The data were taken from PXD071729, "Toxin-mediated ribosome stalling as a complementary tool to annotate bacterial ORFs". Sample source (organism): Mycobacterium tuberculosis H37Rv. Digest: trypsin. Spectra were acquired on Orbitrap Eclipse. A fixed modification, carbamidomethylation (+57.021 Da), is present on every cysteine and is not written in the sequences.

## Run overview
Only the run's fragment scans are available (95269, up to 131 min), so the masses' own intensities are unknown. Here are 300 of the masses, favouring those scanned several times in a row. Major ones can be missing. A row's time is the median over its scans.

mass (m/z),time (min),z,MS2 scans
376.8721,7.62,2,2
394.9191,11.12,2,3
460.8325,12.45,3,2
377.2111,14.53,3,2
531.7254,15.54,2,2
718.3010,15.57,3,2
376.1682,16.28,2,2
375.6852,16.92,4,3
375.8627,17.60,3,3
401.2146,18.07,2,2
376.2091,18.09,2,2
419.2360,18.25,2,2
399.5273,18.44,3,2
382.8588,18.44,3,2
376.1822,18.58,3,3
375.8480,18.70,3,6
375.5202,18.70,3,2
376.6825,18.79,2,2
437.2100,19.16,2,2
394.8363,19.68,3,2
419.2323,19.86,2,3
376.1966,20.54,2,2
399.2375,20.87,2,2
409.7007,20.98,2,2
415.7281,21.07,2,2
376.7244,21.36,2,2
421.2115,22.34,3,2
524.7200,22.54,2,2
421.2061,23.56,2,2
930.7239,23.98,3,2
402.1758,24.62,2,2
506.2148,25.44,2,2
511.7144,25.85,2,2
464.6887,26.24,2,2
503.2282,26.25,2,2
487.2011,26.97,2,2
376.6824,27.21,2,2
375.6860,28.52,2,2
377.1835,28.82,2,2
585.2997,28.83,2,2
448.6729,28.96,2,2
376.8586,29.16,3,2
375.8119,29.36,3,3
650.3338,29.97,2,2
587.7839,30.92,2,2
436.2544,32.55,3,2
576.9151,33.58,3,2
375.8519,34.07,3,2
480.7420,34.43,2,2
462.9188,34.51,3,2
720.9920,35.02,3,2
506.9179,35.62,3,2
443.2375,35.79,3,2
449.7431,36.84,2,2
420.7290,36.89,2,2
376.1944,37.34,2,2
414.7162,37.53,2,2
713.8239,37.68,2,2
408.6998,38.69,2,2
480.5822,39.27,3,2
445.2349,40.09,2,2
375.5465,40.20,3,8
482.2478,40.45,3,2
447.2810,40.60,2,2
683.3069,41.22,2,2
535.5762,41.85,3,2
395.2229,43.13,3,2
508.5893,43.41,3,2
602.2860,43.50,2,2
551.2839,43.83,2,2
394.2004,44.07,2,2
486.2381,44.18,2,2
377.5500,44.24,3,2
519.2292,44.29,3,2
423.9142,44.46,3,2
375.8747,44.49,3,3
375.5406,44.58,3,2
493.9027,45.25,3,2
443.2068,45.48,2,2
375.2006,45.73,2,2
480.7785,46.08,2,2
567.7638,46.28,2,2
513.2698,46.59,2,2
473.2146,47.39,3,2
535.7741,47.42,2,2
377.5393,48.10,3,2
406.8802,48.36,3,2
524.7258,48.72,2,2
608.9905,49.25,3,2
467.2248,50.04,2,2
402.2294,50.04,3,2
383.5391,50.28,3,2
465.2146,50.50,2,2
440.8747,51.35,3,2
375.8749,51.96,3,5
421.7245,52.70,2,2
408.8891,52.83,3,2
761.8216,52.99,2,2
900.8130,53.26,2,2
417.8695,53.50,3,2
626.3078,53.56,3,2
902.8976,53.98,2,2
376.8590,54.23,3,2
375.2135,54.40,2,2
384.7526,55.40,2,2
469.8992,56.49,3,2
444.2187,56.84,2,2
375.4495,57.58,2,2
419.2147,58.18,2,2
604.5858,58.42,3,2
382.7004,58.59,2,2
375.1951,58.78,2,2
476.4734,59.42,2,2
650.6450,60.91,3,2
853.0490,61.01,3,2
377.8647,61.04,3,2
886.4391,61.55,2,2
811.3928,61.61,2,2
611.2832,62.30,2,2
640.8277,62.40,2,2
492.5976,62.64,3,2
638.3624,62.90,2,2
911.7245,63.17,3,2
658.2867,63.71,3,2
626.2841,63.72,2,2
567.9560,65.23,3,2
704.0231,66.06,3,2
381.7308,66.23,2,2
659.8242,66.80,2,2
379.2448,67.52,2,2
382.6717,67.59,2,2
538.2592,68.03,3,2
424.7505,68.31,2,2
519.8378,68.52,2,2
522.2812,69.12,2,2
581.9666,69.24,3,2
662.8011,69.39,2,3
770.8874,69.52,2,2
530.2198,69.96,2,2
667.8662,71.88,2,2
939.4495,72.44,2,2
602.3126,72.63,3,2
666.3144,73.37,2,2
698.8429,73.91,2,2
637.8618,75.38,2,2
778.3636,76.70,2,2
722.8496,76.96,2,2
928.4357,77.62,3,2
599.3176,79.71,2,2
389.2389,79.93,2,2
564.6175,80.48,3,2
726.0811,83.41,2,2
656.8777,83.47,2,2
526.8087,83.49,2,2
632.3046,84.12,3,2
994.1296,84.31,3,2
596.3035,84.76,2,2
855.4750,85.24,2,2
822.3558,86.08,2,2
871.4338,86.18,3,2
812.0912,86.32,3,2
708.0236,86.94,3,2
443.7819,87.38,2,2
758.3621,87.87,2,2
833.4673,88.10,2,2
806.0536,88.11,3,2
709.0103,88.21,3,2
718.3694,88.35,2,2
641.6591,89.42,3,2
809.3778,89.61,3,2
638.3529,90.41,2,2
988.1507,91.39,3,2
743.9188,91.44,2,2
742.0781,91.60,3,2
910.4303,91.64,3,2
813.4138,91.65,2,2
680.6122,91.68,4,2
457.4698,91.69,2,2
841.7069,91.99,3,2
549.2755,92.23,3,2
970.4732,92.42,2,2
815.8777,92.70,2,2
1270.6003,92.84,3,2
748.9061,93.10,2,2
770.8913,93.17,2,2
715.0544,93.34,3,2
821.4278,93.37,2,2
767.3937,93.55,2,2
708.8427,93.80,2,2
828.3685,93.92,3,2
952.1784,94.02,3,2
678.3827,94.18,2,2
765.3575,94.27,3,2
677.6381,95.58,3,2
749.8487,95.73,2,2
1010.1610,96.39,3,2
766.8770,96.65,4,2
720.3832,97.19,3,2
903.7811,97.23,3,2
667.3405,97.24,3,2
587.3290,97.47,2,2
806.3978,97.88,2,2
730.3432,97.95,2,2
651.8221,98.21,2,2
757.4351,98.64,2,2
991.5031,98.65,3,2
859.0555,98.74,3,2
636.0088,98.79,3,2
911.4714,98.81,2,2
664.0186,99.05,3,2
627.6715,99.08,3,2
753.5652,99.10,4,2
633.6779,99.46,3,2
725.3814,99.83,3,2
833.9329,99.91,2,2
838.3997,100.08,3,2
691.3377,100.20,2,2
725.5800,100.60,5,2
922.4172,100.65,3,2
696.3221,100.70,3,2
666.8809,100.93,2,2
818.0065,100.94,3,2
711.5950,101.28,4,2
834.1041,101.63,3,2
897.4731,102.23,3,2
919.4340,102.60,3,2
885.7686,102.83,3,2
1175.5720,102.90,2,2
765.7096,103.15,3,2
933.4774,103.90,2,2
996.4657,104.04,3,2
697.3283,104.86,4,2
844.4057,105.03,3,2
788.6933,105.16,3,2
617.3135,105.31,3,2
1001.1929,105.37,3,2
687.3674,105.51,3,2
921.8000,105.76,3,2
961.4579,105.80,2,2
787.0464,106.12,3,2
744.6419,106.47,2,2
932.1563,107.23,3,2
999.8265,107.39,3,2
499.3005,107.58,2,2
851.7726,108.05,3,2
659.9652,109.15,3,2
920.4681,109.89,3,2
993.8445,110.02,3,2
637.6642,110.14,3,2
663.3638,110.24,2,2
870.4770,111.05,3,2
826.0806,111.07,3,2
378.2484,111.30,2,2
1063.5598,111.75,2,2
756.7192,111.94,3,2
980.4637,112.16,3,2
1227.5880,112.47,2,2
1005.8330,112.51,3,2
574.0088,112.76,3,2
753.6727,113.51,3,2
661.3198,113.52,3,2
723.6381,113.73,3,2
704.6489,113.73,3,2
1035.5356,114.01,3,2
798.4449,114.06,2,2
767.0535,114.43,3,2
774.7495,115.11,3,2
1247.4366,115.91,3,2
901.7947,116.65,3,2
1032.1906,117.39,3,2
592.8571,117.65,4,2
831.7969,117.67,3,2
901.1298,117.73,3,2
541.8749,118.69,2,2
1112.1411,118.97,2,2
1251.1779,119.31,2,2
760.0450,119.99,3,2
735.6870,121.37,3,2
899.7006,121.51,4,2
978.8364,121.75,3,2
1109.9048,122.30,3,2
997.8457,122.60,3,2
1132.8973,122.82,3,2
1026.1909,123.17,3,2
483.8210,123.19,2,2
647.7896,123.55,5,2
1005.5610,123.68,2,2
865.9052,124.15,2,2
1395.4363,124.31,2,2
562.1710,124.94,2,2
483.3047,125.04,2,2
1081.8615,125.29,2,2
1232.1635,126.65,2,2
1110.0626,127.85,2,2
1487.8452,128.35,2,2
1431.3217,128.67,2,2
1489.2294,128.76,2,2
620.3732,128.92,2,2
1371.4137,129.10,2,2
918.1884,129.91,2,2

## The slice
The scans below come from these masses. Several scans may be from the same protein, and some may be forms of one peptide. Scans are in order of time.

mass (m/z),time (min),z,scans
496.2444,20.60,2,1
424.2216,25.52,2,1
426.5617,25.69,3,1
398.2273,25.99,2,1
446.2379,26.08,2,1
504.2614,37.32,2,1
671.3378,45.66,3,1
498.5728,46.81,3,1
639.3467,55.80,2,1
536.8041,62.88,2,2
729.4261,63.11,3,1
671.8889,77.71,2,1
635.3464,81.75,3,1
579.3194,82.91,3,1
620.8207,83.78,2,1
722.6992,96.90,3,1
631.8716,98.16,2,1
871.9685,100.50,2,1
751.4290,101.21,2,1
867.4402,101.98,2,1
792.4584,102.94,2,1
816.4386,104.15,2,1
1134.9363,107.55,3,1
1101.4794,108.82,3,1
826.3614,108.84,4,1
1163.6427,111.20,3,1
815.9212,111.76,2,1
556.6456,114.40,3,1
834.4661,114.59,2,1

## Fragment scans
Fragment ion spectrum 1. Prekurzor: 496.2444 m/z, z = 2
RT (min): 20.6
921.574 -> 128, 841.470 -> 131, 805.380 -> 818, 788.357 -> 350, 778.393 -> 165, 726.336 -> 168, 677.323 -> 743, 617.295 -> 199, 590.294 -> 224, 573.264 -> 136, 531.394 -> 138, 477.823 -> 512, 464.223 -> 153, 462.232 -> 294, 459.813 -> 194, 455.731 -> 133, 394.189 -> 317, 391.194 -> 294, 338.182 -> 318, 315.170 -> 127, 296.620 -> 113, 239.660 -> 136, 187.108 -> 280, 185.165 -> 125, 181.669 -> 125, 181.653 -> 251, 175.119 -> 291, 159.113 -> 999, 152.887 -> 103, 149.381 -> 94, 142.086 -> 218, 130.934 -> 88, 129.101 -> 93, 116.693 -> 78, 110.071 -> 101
Top candidate: SVQSQATDR
Estimated confidence: very strong, 99%
Lower-ranked matches: none
Annotation: [(159.113, "a(2)"), (175.119, "y(1)"), (187.108, "b(2)"), (315.170, "b(3)"), (391.194, "y(3)"), (394.189, "y(7)-H2O²⁺"), (462.232, "y(4)"), (573.264, "y(5)-NH3"), (590.294, "y(5)"), (677.323, "y(6)"), (788.357, "y(7)-NH3"), (805.380, "y(7)")]

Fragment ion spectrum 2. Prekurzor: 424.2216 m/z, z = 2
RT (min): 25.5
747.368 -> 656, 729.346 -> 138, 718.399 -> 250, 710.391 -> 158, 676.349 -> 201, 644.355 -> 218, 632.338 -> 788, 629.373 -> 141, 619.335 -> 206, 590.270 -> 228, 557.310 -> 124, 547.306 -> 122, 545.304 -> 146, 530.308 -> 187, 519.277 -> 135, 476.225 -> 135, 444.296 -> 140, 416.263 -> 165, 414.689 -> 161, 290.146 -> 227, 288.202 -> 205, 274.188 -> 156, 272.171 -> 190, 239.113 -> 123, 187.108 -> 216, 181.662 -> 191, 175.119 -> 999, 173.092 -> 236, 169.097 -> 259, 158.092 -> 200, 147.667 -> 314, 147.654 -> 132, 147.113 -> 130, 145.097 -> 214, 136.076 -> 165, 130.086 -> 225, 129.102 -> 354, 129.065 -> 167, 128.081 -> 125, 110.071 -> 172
Top candidate: VDSEQIR selected as M+1
Estimated confidence: very strong, 99%
Lower-ranked matches: none
Annotation: [(158.092, "y(1)-NH3"), (175.119, "y(1)"), (187.108, "a(2)"), (288.202, "y(2)"), (416.263, "y(3)"), (545.304, "y(4)"), (632.338, "y(5)"), (729.346, "y(6)-H2O"), (747.368, "y(6)")]

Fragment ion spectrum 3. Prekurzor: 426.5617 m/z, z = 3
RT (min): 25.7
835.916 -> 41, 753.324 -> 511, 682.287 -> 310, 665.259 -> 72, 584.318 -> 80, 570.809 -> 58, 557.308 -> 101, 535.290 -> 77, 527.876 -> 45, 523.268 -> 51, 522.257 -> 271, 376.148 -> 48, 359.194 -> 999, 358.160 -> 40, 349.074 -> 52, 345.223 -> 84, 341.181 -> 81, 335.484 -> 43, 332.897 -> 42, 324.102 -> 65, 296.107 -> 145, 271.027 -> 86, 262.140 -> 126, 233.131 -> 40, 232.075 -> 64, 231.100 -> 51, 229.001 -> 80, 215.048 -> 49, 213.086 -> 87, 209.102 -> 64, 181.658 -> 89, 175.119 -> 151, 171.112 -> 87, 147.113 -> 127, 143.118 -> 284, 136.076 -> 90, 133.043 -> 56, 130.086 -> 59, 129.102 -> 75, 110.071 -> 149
Top candidate: HAAAVRDPDAVR
Estimated confidence: strong, 85%
Lower-ranked matches: none
Annotation: [(110.071, "imm. H"), (175.119, "y(1)"), (209.102, "b(2)"), (345.223, "y(3)"), (535.290, "y(10)²⁺"), (557.308, "y(5)"), (570.809, "y(11)²⁺")]

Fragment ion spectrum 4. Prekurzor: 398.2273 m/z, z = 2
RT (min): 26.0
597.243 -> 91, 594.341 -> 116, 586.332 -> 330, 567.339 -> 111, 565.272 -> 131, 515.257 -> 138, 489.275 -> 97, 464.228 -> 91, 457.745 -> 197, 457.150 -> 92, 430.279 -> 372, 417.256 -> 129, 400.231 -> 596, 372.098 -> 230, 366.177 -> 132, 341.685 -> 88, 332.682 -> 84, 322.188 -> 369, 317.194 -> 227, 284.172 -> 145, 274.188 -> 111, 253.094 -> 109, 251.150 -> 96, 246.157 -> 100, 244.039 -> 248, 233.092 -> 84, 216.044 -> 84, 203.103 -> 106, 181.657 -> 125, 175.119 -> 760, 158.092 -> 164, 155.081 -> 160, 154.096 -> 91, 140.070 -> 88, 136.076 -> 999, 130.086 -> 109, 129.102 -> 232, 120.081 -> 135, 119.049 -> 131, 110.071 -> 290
Top candidate: LDHLAAR
Estimated confidence: very strong, 99%
Lower-ranked matches: none
Annotation: [(110.071, "imm. H"), (158.092, "y(1)-NH3"), (175.119, "y(1)"), (246.157, "y(2)"), (284.172, "y(5)²⁺"), (317.194, "y(3)"), (322.188, "int. HLA"), (332.682, "y(6)-H2O²⁺"), (341.685, "y(6)²⁺"), (366.177, "b(3)"), (430.279, "y(4)"), (567.339, "y(5)")]

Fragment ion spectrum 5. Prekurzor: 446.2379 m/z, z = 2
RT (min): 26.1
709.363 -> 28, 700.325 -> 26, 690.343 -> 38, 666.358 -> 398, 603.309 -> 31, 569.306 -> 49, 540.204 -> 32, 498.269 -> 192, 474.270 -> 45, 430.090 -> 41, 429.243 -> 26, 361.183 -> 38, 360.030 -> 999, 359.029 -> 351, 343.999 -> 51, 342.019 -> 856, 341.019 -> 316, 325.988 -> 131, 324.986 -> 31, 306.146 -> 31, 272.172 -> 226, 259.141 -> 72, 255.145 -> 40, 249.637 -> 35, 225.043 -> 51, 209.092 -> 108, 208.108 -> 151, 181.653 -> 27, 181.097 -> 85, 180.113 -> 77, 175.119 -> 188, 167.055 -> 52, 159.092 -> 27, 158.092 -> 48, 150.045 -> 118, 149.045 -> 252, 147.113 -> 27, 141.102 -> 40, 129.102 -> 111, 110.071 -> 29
Top candidate: QPPAPEPR
Estimated confidence: very strong, 99%
Lower-ranked matches: none
Annotation: [(158.092, "y(1)-NH3"), (175.119, "y(1)"), (208.108, "b(2)-H2O"), (209.092, "b(2)-NH3"), (249.637, "y(4)²⁺"), (255.145, "y(2)-NH3"), (272.172, "y(2)"), (306.146, "b(3)-NH3"), (498.269, "y(4)"), (569.306, "y(5)"), (666.358, "y(6)"), (700.325, "b(7)-NH3")]

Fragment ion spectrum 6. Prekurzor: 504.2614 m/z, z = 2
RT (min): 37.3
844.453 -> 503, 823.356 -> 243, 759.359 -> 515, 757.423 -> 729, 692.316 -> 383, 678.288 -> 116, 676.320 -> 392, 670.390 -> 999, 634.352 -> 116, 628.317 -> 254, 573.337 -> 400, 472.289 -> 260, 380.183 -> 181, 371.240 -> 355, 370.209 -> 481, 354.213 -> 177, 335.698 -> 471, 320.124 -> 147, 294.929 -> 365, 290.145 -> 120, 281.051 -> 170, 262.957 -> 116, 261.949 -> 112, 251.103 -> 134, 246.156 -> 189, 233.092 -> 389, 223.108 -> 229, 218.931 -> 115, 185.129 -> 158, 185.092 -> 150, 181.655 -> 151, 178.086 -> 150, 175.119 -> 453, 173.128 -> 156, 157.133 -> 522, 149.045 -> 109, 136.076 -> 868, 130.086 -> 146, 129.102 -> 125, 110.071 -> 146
Top candidate: YSSPTTPVR
Estimated confidence: very strong, 99%
Lower-ranked matches: none
Annotation: [(136.076, "imm. Y"), (175.119, "y(1)"), (185.092, "int. SP"), (223.108, "a(2)"), (233.092, "b(2)-H2O"), (251.103, "b(2)"), (320.124, "b(3)-H2O"), (335.698, "y(6)²⁺"), (354.213, "y(3)-NH3"), (370.209, "y(7)-H2O²⁺"), (371.240, "y(3)"), (472.289, "y(4)"), (573.337, "y(5)"), (670.390, "y(6)"), (757.423, "y(7)"), (844.453, "y(8)")]

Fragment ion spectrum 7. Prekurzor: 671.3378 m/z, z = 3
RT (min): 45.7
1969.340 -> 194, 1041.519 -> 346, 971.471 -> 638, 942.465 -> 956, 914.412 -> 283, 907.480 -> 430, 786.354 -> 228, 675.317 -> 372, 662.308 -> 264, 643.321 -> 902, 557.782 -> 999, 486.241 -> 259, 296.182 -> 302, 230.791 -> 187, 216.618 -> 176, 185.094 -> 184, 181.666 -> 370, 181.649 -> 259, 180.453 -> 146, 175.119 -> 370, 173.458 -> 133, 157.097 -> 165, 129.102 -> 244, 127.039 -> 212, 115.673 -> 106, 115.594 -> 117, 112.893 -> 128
Top candidate: RTPGSSGIADVPAQPM[Oxidation]QQR
Estimated confidence: strong, 90%
Lower-ranked matches: none
Annotation: [(175.119, "y(1)"), (486.241, "y(8)²⁺"), (643.321, "b(7)"), (675.317, "y(5)"), (786.354, "y(6)-NH3"), (942.465, "b(10)"), (971.471, "y(8)"), (1041.519, "b(11)")]

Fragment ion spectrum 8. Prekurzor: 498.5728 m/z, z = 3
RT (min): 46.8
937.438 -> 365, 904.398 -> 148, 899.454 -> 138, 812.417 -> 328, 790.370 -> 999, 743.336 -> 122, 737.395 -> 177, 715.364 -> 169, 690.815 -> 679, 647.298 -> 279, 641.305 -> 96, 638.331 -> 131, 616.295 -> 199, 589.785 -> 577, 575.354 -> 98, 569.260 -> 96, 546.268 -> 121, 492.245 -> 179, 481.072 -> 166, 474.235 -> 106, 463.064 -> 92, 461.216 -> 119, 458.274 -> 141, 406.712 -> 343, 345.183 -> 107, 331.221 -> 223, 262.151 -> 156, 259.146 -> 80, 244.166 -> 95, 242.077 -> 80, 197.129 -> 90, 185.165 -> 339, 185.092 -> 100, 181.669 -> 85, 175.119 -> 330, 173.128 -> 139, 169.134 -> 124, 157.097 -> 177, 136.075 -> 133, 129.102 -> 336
Top candidate: ISDSGLGMTDADRR
Estimated confidence: very strong, 99%
Lower-ranked matches: none
Annotation: [(173.128, "a(2)"), (175.119, "y(1)"), (259.146, "y(4)²⁺"), (331.221, "y(2)"), (461.216, "y(8)²⁺"), (546.268, "y(10)²⁺"), (589.785, "y(11)²⁺"), (647.298, "y(12)²⁺"), (690.815, "y(13)²⁺"), (743.336, "b(8)-H2O"), (904.398, "y(8)-NH3")]

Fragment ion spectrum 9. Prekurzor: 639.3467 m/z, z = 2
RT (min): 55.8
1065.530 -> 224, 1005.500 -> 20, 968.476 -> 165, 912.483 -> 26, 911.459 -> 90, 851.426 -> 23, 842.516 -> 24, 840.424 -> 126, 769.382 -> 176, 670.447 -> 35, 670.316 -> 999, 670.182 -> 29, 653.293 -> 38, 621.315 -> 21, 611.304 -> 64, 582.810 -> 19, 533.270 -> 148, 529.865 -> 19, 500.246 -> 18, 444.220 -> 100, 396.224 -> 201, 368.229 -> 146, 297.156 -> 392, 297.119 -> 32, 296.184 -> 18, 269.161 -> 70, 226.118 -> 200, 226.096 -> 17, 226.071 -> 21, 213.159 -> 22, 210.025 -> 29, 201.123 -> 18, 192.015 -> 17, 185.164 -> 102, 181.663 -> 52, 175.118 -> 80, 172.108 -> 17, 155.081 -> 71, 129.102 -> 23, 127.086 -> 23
Top candidate: LVPGAAVPEGPDR
Estimated confidence: very strong, 99%
Lower-ranked matches: none
Annotation: [(127.086, "int. PG-CO"), (155.081, "int. PG"), (175.118, "y(1)"), (185.164, "a(2)"), (213.159, "b(2)"), (226.118, "int. PGA"), (297.156, "int. PGAA"), (396.224, "int. PGAAV"), (444.220, "y(4)"), (533.270, "y(11)²⁺"), (582.810, "y(12)²⁺"), (653.293, "y(6)-NH3"), (670.316, "y(6)"), (769.382, "y(7)"), (840.424, "y(8)"), (911.459, "y(9)"), (968.476, "y(10)"), (1065.530, "y(11)")]

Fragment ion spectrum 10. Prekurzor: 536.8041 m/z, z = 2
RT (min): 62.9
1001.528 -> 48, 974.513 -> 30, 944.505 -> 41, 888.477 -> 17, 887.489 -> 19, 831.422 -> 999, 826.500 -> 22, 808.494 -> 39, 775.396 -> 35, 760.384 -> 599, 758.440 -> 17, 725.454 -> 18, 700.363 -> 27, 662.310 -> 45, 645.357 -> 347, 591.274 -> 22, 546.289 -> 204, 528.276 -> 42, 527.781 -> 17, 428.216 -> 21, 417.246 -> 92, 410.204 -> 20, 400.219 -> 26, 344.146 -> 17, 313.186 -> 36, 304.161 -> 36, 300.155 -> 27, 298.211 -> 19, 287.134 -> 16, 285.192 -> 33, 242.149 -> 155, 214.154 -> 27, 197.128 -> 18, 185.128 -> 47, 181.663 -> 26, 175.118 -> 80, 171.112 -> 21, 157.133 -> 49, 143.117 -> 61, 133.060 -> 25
Top candidate: ALLLAGEETR
Estimated confidence: strong, 90%
Lower-ranked matches: none
Annotation: [(157.133, "a(2)"), (175.118, "y(1)"), (185.128, "b(2)"), (287.134, "y(5)-H2O²⁺"), (298.211, "b(3)"), (591.274, "y(5)"), (662.310, "y(6)"), (775.396, "y(7)"), (888.477, "y(8)")]
Probable second peptide in the scan: AGIADVEIER, charge 2, m/z 536.79; its peaks: b(3) 242.149, y(2) 304.161, b(4) 313.186, y(3) 417.246, b(5) 428.216, y(4) 546.289, y(5) 645.357, y(6) 760.384, y(7) 831.422, y(8) 944.505, y(9) 1001.528

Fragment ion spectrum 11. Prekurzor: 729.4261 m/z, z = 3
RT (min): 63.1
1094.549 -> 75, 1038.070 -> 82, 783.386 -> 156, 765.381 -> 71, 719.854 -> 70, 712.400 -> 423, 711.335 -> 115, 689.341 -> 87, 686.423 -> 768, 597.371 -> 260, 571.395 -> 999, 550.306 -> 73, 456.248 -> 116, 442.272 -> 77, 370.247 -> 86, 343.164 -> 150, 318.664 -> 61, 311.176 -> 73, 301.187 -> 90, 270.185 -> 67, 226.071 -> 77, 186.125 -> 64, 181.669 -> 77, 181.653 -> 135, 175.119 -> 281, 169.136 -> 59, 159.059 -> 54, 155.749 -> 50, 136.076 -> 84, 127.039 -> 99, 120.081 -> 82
Top candidate: unassigned

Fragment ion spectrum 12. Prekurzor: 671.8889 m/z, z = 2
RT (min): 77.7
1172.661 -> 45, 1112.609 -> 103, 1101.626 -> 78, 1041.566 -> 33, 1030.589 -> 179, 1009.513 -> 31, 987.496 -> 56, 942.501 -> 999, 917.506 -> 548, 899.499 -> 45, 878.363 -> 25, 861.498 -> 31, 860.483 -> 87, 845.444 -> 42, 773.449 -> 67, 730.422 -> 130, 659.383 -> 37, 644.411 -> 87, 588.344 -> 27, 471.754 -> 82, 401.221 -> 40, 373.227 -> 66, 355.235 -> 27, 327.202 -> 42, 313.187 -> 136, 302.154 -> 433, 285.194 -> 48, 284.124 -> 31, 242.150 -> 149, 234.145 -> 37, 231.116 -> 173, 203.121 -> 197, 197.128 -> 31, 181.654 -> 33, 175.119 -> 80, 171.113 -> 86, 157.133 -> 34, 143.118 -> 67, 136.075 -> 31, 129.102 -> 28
Top candidate: VAAAIGSEGSVLLR
Estimated confidence: very strong, 99%
Lower-ranked matches: none
Annotation: [(143.118, "a(2)"), (171.113, "b(2)"), (175.119, "y(1)"), (242.150, "b(3)"), (285.194, "a(4)"), (313.187, "b(4)"), (327.202, "int. AAAI"), (644.411, "y(6)"), (773.449, "y(7)"), (860.483, "y(8)"), (899.499, "y(9)-H2O"), (917.506, "y(9)"), (1030.589, "y(10)"), (1101.626, "y(11)"), (1172.661, "y(12)")]
Probable second peptide in the scan: MVAVPDAASIAAAR, charge 2, m/z 671.86; its peaks: b(2) 231.116, b(3) 302.154, b(4) 401.221, y(6) 588.344, y(7) 659.383, y(8) 730.422, y(9) 845.444, y(10) 942.501, y(11) 1041.566, y(12) 1112.609

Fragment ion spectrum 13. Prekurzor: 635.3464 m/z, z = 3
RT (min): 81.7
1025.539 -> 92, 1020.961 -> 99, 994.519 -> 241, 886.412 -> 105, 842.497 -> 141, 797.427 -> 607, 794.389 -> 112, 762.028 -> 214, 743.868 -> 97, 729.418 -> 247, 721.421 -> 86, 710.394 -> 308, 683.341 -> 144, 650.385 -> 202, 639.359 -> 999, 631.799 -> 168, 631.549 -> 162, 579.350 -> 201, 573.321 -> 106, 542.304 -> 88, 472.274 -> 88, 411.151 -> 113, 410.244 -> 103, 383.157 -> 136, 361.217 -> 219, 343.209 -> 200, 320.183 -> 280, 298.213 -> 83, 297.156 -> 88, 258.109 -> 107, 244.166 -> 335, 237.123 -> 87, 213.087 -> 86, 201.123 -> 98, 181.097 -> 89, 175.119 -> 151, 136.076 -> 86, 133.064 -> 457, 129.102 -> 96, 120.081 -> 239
Top candidate: PTIPVAAAASDISAPAQPAR
Estimated confidence: very strong, 99%
Lower-ranked matches: none
Annotation: [(175.119, "y(1)"), (181.097, "b(2)-H2O"), (201.123, "int. IS"), (297.156, "int. PAQ"), (320.183, "y(6)²⁺"), (343.209, "y(3)"), (542.304, "y(5)"), (579.350, "b(6)"), (639.359, "y(6)"), (650.385, "b(7)"), (710.394, "y(7)"), (721.421, "b(8)"), (797.427, "y(8)"), (994.519, "b(11)"), (1025.539, "y(10)")]

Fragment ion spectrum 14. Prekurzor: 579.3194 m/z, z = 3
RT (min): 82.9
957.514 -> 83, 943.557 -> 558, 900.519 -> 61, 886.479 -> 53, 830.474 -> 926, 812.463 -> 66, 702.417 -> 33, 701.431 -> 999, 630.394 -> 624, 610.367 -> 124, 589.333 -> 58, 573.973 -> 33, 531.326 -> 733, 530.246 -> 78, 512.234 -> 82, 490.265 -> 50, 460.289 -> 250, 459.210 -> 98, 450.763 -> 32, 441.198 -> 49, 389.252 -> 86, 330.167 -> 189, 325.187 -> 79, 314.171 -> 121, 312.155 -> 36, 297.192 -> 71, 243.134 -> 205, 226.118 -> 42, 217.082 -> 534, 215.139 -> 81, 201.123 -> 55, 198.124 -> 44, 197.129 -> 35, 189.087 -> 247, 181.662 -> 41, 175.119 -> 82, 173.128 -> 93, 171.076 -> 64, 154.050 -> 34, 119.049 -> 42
Top candidate: no reliable match
Some peaks fit a peptide that may have been co-isolated: SELEAVAATLR, charge 2, m/z 580.32; its peaks: y(1) 175.119, b(2) 217.082, b(3) 330.167, y(3) 389.252, b(4) 459.210, y(4) 460.289, b(5) 530.246, y(5) 531.326, y(6) 630.394, y(7) 701.431, y(8) 830.474, y(9) 943.557

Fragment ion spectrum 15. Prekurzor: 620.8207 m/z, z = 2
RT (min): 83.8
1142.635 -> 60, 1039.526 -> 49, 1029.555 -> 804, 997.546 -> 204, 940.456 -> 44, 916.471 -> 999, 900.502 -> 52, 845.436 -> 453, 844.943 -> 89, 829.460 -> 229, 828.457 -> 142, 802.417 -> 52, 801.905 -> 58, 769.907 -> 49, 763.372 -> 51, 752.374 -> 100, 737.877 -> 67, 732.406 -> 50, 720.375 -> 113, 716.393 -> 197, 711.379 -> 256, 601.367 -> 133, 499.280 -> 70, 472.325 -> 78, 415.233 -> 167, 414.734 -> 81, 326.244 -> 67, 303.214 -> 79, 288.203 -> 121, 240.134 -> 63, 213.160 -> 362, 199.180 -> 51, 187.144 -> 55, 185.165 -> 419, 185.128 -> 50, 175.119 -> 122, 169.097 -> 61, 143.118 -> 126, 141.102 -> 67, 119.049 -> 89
Top candidate: GMDLLPGPEVGR
Estimated confidence: weak, 40%
Lower-ranked matches: none
Annotation: [(175.119, "y(1)"), (711.379, "y(7)"), (763.372, "b(8)-H2O")]
Probable second peptide in the scan: VLIAEDEALIR, charge 2, m/z 621.36; its peaks: b(2) 213.160, y(2) 288.203, b(3) 326.244, y(4) 472.325, y(5) 601.367, y(6) 716.393, y(7) 845.436, y(8) 916.471, y(9) 1029.555, y(10) 1142.635

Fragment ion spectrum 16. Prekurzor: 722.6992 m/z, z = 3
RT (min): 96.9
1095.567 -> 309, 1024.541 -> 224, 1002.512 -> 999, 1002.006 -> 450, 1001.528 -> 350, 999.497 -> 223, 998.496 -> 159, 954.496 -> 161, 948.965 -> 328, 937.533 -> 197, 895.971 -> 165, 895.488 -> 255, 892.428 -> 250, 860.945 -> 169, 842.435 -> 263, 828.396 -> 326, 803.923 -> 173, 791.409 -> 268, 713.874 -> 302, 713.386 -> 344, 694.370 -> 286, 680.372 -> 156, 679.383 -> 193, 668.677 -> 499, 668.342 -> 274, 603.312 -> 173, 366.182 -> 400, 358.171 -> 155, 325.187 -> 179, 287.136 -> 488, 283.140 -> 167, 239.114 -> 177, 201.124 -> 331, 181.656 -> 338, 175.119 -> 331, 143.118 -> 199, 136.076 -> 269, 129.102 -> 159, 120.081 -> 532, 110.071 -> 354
Top candidate: VAVIELDSDRQEFGVDAFR
Estimated confidence: weak, 50%
Lower-ranked matches: none
Annotation: [(120.081, "imm. F"), (143.118, "a(2)"), (175.119, "y(1)"), (892.428, "y(15)²⁺"), (948.965, "y(16)²⁺"), (998.496, "y(17)²⁺")]

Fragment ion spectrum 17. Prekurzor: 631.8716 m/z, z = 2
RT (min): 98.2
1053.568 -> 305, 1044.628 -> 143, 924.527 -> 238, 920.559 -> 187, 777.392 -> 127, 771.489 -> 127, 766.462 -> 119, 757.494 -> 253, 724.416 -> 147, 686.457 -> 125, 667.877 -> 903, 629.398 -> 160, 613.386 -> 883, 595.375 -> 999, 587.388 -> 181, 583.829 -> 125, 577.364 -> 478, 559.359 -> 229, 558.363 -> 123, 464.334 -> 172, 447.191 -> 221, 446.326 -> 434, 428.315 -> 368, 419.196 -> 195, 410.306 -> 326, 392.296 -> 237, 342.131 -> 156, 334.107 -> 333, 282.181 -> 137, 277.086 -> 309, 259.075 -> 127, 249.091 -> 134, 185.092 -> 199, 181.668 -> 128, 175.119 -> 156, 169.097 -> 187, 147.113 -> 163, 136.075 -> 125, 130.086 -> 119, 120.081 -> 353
Top candidate: FATATLALIDVK
Estimated confidence: strong, 90%
Lower-ranked matches: none
Annotation: [(120.081, "imm. F"), (130.086, "y(1)-NH3"), (147.113, "y(1)"), (587.388, "y(5)"), (771.489, "y(7)"), (1044.628, "y(10)")]
Probable second peptide in the scan: M[Oxidation]EGIIPAIESAHAVAGALK, charge 3, m/z 632.01; its peaks: b(2) 277.086, b(3) 334.107, b(4) 447.191, y(6) 558.363, y(7) 629.398, y(8) 766.462, y(10) 924.527, y(11) 1053.568

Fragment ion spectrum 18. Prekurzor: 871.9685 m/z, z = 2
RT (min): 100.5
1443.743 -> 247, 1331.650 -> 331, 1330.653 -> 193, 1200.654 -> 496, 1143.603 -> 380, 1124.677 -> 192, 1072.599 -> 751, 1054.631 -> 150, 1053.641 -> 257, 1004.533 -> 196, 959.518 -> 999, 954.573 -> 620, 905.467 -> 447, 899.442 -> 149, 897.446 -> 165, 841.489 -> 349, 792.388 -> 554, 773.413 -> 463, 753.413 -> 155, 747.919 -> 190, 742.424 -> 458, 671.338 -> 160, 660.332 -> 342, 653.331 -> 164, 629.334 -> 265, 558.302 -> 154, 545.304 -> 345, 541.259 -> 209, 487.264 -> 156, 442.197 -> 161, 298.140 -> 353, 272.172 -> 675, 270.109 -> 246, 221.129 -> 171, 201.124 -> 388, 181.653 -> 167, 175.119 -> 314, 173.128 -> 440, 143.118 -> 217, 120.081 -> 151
Top candidate: SLVDQQLSVIDQLER
Estimated confidence: very strong, 99%
Lower-ranked matches: none
Annotation: [(173.128, "a(2)"), (175.119, "y(1)"), (201.124, "b(2)"), (545.304, "y(4)"), (653.331, "b(6)-H2O"), (660.332, "y(5)"), (671.338, "b(6)"), (773.413, "y(6)"), (959.518, "y(8)"), (1072.599, "y(9)"), (1200.654, "y(10)"), (1443.743, "y(12)")]

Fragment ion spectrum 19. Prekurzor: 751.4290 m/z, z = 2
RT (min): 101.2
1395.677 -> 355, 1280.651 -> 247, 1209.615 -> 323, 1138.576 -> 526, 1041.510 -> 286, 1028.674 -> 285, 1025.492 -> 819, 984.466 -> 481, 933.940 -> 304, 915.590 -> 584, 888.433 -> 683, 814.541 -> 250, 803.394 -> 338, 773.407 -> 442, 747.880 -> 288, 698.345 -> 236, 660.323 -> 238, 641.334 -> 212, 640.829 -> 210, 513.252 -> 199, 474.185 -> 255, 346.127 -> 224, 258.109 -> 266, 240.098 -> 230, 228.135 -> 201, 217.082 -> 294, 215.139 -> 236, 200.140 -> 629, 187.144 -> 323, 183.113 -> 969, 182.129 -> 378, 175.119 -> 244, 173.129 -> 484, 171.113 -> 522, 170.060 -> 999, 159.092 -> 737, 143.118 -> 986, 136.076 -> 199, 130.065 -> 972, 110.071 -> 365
Top candidate: SEEQLTALTVGILK
Estimated confidence: strong, 90%
Lower-ranked matches: none
Annotation: [(217.082, "b(2)"), (346.127, "b(3)"), (474.185, "b(4)"), (814.541, "y(8)"), (915.590, "y(9)"), (1028.674, "y(10)")]
Probable second peptide in the scan: AVLTDEQVDAALHDLNGWQR, charge 3, m/z 751.04; its peaks: b(2) 171.113, y(1) 175.119, y(5) 660.323, y(6) 773.407, y(7) 888.433, y(8) 1025.492, y(9) 1138.576, y(10) 1209.615, y(11) 1280.651, y(12) 1395.677

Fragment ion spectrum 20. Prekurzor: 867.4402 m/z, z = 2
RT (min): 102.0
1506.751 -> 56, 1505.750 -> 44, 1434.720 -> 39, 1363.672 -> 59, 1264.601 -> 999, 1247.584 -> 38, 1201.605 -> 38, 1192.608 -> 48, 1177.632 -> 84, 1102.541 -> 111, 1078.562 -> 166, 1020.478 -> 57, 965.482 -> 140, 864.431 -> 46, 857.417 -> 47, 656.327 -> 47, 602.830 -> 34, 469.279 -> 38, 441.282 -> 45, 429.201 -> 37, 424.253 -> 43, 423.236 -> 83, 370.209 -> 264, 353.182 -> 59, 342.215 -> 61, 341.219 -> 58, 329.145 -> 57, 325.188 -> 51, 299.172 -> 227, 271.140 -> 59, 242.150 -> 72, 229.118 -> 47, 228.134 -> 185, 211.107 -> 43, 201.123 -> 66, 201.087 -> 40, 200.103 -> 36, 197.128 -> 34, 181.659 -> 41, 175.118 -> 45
Top candidate: DIAEQVITDTTEAVTK
Estimated confidence: strong, 90%
Lower-ranked matches: none
Annotation: [(201.123, "a(2)"), (211.107, "b(2)-H2O"), (229.118, "b(2)"), (329.145, "int. AEQ"), (341.219, "int. QVI"), (429.201, "b(4)"), (656.327, "b(6)"), (864.431, "y(8)"), (965.482, "y(9)"), (1078.562, "y(10)"), (1177.632, "y(11)"), (1434.720, "y(13)"), (1505.750, "y(14)"), (1506.751, "y(14) iso1")]
Probable second peptide in the scan: VQAAVPFYGVYDFTR, charge 2, m/z 866.94; its peaks: y(1) 175.118, b(2) 228.134, b(3) 299.172, b(4) 370.209, y(3) 423.236, b(5) 469.279, y(7) 857.417, y(8) 1020.478, y(10) 1264.601, y(11) 1363.672

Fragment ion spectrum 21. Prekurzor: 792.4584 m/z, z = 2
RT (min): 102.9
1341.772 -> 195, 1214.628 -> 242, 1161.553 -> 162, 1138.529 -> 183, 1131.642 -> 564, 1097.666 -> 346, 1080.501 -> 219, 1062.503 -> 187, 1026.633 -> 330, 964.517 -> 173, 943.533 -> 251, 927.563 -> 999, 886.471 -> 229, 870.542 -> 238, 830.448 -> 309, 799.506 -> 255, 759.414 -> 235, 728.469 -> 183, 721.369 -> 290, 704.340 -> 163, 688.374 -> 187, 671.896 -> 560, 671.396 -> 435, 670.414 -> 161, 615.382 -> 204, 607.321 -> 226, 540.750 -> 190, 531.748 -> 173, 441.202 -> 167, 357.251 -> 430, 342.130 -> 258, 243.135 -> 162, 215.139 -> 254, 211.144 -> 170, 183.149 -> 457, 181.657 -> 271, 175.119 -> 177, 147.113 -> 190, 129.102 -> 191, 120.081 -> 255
Top candidate: LEPLGYQLVDVPLK
Estimated confidence: strong, 90%
Lower-ranked matches: none
Annotation: [(129.102, "y(1)-H2O"), (147.113, "y(1)"), (215.139, "a(2)"), (243.135, "b(2)"), (357.251, "y(3)"), (670.414, "y(6)"), (671.396, "y(12)²⁺"), (671.896, "y(12)²⁺ iso1"), (1131.642, "y(10)"), (1341.772, "y(12)")]

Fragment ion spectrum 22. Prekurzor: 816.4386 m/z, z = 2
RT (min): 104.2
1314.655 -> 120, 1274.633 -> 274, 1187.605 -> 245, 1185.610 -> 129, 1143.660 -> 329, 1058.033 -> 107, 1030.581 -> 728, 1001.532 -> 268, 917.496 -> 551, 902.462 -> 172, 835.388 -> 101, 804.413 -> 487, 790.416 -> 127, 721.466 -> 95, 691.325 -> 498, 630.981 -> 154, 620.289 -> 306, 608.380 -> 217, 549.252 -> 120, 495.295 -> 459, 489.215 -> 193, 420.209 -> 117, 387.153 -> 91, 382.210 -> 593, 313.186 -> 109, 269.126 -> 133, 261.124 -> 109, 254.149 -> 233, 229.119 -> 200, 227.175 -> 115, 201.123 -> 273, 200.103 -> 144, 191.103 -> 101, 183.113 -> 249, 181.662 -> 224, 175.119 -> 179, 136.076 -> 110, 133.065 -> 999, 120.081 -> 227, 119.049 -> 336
Top candidate: no peptide assigned

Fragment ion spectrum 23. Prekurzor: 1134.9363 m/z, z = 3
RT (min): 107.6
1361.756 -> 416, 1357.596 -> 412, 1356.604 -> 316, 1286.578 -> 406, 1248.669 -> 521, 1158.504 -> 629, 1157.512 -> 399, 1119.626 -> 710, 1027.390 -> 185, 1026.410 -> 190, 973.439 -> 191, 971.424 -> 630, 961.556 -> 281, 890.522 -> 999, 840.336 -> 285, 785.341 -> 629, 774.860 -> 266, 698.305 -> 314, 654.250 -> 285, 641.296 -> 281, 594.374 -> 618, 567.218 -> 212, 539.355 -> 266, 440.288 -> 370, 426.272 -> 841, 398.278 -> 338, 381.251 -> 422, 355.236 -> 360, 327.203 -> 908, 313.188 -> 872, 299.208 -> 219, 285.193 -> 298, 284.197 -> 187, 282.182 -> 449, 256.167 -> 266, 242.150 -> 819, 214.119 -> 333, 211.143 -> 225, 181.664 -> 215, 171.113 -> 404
Top candidate: GPVTGEQGTGTTAEVYLPLAVLEGTAPAQPPKPR
Estimated confidence: weak, 60%
Lower-ranked matches: none
Annotation: [(282.182, "int. PLA"), (284.197, "int. LAV"), (381.251, "int. PLAV"), (594.374, "y(5)"), (890.522, "y(8)"), (961.556, "y(9)"), (1119.626, "y(11)"), (1248.669, "y(12)"), (1286.578, "b(14)"), (1361.756, "y(13)")]
Probable second peptide in the scan: VAAALLDQEAQWWSGHDDAAL, charge 2, m/z 1134.04; its peaks: b(2) 171.113, b(3) 242.150, b(4) 313.188, b(5) 426.272, b(6) 539.355, y(7) 698.305, y(8) 785.341, y(9) 971.424, y(12) 1356.604

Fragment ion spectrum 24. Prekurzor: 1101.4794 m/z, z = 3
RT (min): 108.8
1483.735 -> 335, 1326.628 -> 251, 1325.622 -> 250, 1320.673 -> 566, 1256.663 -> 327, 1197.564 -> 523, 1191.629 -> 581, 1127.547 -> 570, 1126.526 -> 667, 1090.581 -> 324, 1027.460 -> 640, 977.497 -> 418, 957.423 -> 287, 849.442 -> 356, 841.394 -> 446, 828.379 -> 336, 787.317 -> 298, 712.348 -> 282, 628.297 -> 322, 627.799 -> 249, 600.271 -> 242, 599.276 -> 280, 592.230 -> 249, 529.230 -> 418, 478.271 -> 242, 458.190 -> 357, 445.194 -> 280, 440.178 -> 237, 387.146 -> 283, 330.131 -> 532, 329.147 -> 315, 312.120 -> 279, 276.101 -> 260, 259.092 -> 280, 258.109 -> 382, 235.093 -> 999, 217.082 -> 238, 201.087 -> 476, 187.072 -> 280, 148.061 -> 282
Top candidate: APTAEELEGEVAGAEEAEEAAVEAGEAEAAGESE
Estimated confidence: strong, 90%
Lower-ranked matches: none
Annotation: [(148.061, "y(1)"), (217.082, "y(2)-H2O"), (235.093, "y(2)"), (258.109, "int. GAE"), (312.120, "int. AEE-H2O"), (329.147, "int. AGAE"), (330.131, "int. AEE"), (712.348, "b(7)"), (841.394, "b(8)"), (1027.460, "b(10)"), (1126.526, "b(11)"), (1197.564, "b(12)"), (1325.622, "b(14)"), (1326.628, "b(14) iso1")]
Probable second peptide in the scan: SDLEM[Oxidation]QYETLQEELM[Oxidation]ALK, charge 2, m/z 1102.01; its peaks: b(4) 445.194, y(4) 478.271, b(5) 592.230, y(7) 849.442, y(8) 977.497, y(9) 1090.581, y(10) 1191.629, y(11) 1320.673, y(12) 1483.735

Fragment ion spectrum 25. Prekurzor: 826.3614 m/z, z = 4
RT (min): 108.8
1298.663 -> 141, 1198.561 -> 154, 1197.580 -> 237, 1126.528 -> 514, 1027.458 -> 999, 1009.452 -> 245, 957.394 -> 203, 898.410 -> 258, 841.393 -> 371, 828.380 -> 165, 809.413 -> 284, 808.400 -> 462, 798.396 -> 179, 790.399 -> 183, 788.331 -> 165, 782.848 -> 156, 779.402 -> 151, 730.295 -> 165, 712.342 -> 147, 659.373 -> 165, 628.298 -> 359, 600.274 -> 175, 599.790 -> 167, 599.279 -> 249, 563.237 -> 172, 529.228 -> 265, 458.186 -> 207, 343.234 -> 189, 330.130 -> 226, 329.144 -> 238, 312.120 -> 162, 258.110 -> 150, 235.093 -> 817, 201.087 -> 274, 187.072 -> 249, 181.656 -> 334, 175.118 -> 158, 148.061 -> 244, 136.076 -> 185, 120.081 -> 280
Same neutral mass as scan 24, at another charge and at about the same time. Shared peaks include that scan's b(7), b(8), b(10), b(11), b(12), y(1) and y(2).
Top candidate: APTAEELEGEVAGAEEAEEAAVEAGEAEAAGESE
Estimated confidence: strong, 90%
Lower-ranked matches: none
Annotation: [(148.061, "y(1)"), (187.072, "int. EG"), (201.087, "int. AE"), (235.093, "y(2)"), (258.110, "int. GAE"), (312.120, "int. AEE-H2O"), (329.144, "int. AGAE"), (330.130, "int. AEE"), (563.237, "y(6)"), (599.279, "b(6)"), (712.342, "b(7)"), (841.393, "b(8)"), (898.410, "b(9)"), (1009.452, "b(10)-H2O"), (1027.458, "b(10)"), (1126.528, "b(11)"), (1197.580, "b(12)")]

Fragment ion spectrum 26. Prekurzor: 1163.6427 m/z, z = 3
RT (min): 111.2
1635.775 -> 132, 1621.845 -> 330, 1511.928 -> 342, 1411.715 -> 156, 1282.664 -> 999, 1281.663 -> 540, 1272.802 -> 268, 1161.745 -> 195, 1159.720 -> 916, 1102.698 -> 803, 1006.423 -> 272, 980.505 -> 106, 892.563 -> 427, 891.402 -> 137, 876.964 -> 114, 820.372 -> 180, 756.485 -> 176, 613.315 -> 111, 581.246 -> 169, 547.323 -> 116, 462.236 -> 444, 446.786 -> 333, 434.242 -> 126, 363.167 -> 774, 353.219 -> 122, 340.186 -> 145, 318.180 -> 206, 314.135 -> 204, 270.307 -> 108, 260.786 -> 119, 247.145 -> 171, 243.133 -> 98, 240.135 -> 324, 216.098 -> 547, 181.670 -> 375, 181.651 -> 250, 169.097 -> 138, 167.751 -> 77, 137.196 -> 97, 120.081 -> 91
Top candidate: VFAIKPPCPEPAAADPTDVPAAIGPLPPVTLLPR selected as M+1
Estimated confidence: weak, 60%
Lower-ranked matches: none
Annotation: [(120.081, "imm. F"), (240.135, "int. PAA"), (247.145, "b(2)"), (314.135, "int. DPT"), (318.180, "b(3)"), (353.219, "int. PAAI"), (446.786, "y(8)²⁺"), (892.563, "y(8)"), (1102.698, "y(10)"), (1159.720, "y(11)"), (1272.802, "y(12)"), (1511.928, "y(15)")]

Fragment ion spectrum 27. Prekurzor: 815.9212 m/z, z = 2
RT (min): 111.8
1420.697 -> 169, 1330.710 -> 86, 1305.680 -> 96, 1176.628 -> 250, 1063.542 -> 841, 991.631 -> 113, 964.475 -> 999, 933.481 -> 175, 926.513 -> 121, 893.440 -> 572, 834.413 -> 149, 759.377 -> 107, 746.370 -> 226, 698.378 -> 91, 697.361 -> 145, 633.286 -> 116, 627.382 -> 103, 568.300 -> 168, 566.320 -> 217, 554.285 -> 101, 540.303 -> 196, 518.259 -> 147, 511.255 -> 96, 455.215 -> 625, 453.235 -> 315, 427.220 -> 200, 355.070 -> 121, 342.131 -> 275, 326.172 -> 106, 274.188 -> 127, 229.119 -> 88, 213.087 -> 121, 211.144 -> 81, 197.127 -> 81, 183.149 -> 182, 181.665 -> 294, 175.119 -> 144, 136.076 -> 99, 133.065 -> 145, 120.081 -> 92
Top candidate: LPDEIVAFIDDEVR
Estimated confidence: very strong, 99%
Lower-ranked matches: none
Annotation: [(120.081, "imm. F"), (175.119, "y(1)"), (183.149, "a(2)"), (211.144, "b(2)"), (213.087, "int. PD"), (229.119, "int. ID"), (274.188, "y(2)"), (326.172, "b(3)"), (342.131, "int. PDE"), (427.220, "a(4)"), (455.215, "b(4)"), (518.259, "y(4)"), (540.303, "a(5)"), (554.285, "int. PDEIV"), (568.300, "b(5)"), (633.286, "y(5)"), (746.370, "y(6)"), (759.377, "y(13)²⁺"), (893.440, "y(7)"), (964.475, "y(8)"), (1063.542, "y(9)"), (1176.628, "y(10)"), (1305.680, "y(11)"), (1420.697, "y(12)")]

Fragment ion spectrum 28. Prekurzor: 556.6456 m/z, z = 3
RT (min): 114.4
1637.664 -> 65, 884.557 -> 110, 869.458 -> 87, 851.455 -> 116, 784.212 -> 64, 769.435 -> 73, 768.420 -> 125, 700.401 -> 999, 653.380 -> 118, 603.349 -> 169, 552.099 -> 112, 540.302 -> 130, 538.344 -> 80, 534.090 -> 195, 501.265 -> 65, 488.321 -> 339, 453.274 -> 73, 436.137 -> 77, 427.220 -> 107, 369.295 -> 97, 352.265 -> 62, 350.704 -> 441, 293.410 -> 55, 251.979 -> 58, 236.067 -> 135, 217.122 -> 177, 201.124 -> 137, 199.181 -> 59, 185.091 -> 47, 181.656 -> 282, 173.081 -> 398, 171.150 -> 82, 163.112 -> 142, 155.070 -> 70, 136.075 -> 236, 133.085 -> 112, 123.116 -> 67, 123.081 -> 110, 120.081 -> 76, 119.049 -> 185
Top candidate: SPLELLDTVPDSLLR
Estimated confidence: very strong, 99%
Lower-ranked matches: none
Annotation: [(185.091, "b(2)"), (201.124, "int. TV"), (350.704, "y(6)²⁺"), (427.220, "b(4)"), (453.274, "int. PLEL"), (488.321, "y(4)"), (540.302, "b(5)"), (603.349, "y(5)"), (653.380, "b(6)"), (700.401, "y(6)"), (768.420, "b(7)"), (851.455, "b(8)-H2O"), (869.458, "b(8)")]

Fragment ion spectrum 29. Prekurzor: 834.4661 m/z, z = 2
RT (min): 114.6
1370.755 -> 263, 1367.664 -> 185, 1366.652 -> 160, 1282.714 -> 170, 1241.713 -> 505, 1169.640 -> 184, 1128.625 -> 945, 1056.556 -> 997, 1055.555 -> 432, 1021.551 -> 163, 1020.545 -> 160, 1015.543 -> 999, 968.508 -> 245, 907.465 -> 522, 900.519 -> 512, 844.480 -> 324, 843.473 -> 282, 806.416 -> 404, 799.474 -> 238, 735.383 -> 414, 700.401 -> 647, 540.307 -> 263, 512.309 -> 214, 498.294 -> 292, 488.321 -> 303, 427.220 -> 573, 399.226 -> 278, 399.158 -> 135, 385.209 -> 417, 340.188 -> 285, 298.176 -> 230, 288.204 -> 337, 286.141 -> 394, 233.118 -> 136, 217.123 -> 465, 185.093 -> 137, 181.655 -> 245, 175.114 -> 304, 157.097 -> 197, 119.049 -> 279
Same neutral mass as scan 28, at another charge and at about the same time. The peaks in common include scan 28's b(2), b(4), b(5), y(4) and y(6).
Top candidate: SPLELLDTVPDSLLR
Estimated confidence: very strong, 99%
Lower-ranked matches: none
Annotation: [(157.097, "a(2)"), (185.093, "b(2)"), (288.204, "y(2)"), (298.176, "b(3)"), (340.188, "int. PLE"), (399.226, "a(4)"), (427.220, "b(4)"), (488.321, "y(4)"), (512.309, "a(5)"), (540.307, "b(5)"), (700.401, "y(6)"), (799.474, "y(7)"), (900.519, "y(8)"), (1015.543, "y(9)"), (1128.625, "y(10)"), (1241.713, "y(11)"), (1370.755, "y(12)")]

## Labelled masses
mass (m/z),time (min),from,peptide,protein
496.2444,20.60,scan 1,SVQSQATDR,histidine kinase (Q93IG6)
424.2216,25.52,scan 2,VDSEQIR selected as M+1,histidine kinase (Q93IG6)
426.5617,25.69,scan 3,HAAAVRDPDAVR,histidine kinase (Q93IG6)
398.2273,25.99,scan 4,LDHLAAR,histidine kinase (Q93IG6)
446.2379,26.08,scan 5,QPPAPEPR,histidine kinase (Q93IG6)
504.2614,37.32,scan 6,YSSPTTPVR,histidine kinase (Q93IG6)
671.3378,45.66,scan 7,RTPGSSGIADVPAQPM[Oxidation]QQR,histidine kinase (Q93IG6)
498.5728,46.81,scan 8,ISDSGLGMTDADRR,histidine kinase (Q93IG6)
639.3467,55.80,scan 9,LVPGAAVPEGPDR,histidine kinase (Q93IG6)
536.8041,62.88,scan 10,ALLLAGEETR,histidine kinase (Q93IG6)
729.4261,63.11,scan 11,unlabelled,-
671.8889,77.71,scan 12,VAAAIGSEGSVLLR,histidine kinase (Q93IG6)
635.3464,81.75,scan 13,PTIPVAAAASDISAPAQPAR,histidine kinase (Q93IG6)
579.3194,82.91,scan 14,unlabelled,-
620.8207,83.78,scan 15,GMDLLPGPEVGR (only a guess),"Rv0221, if the peptide is right"
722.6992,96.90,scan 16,VAVIELDSDRQEFGVDAFR (uncertain),"Rv0221, if the peptide is right"
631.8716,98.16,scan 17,FATATLALIDVK,Rv0221
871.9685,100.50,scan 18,SLVDQQLSVIDQLER,histidine kinase (Q93IG6)
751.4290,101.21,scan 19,SEEQLTALTVGILK,Rv2242
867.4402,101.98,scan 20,DIAEQVITDTTEAVTK,histidine kinase (Q93IG6)
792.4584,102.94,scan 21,LEPLGYQLVDVPLK,Rv0221
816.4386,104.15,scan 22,unlabelled,-
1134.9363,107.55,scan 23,GPVTGEQGTGTTAEVYLPLAVLEGTAPAQPPKPR (uncertain),"histidine kinase (Q93IG6), if the peptide is right"
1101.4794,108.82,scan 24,APTAEELEGEVAGAEEAEEAAVEAGEAEAAGESE,rplY
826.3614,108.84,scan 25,APTAEELEGEVAGAEEAEEAAVEAGEAEAAGESE,rplY
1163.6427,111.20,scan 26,VFAIKPPCPEPAAADPTDVPAAIGPLPPVTLLPR selected as M+1 (uncertain),"histidine kinase (Q93IG6), if the peptide is right"
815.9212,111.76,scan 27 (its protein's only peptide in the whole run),LPDEIVAFIDDEVR,mazE3 (rests on one peptide)
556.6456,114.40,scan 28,SPLELLDTVPDSLLR,Rv2242
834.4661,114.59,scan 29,SPLELLDTVPDSLLR,Rv2242

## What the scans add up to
- Scans 1, 2, 3, 4, 5, 6, 7, 8, 9, 10, 12, 13, 18 and 20: 14 peptides of histidine kinase (Rv3365c, Q93IG6). These scans cover residues 7-26, 185-191, 290-314, 402-411, 429-443, 457-463, 538-574, 682-700, 719-726, 805-817 and 838-849 of its 876 residues. Scans 23 and 26 may belong here too.
- Scans 17 and 21: 2 peptides of Putative diacyglycerol O-acyltransferase Rv0221 (Rv0221, P9WKB7). These scans cover residues 54-67 and 238-249 of its 469 residues. Scans 15 and 16 may belong here too.
- Scans 19, 28 and 29: 2 peptides of Uncharacterized protein Rv2242 (Rv2242, P9WPH5). These scans cover residues 14-28 and 129-142 of its 414 residues.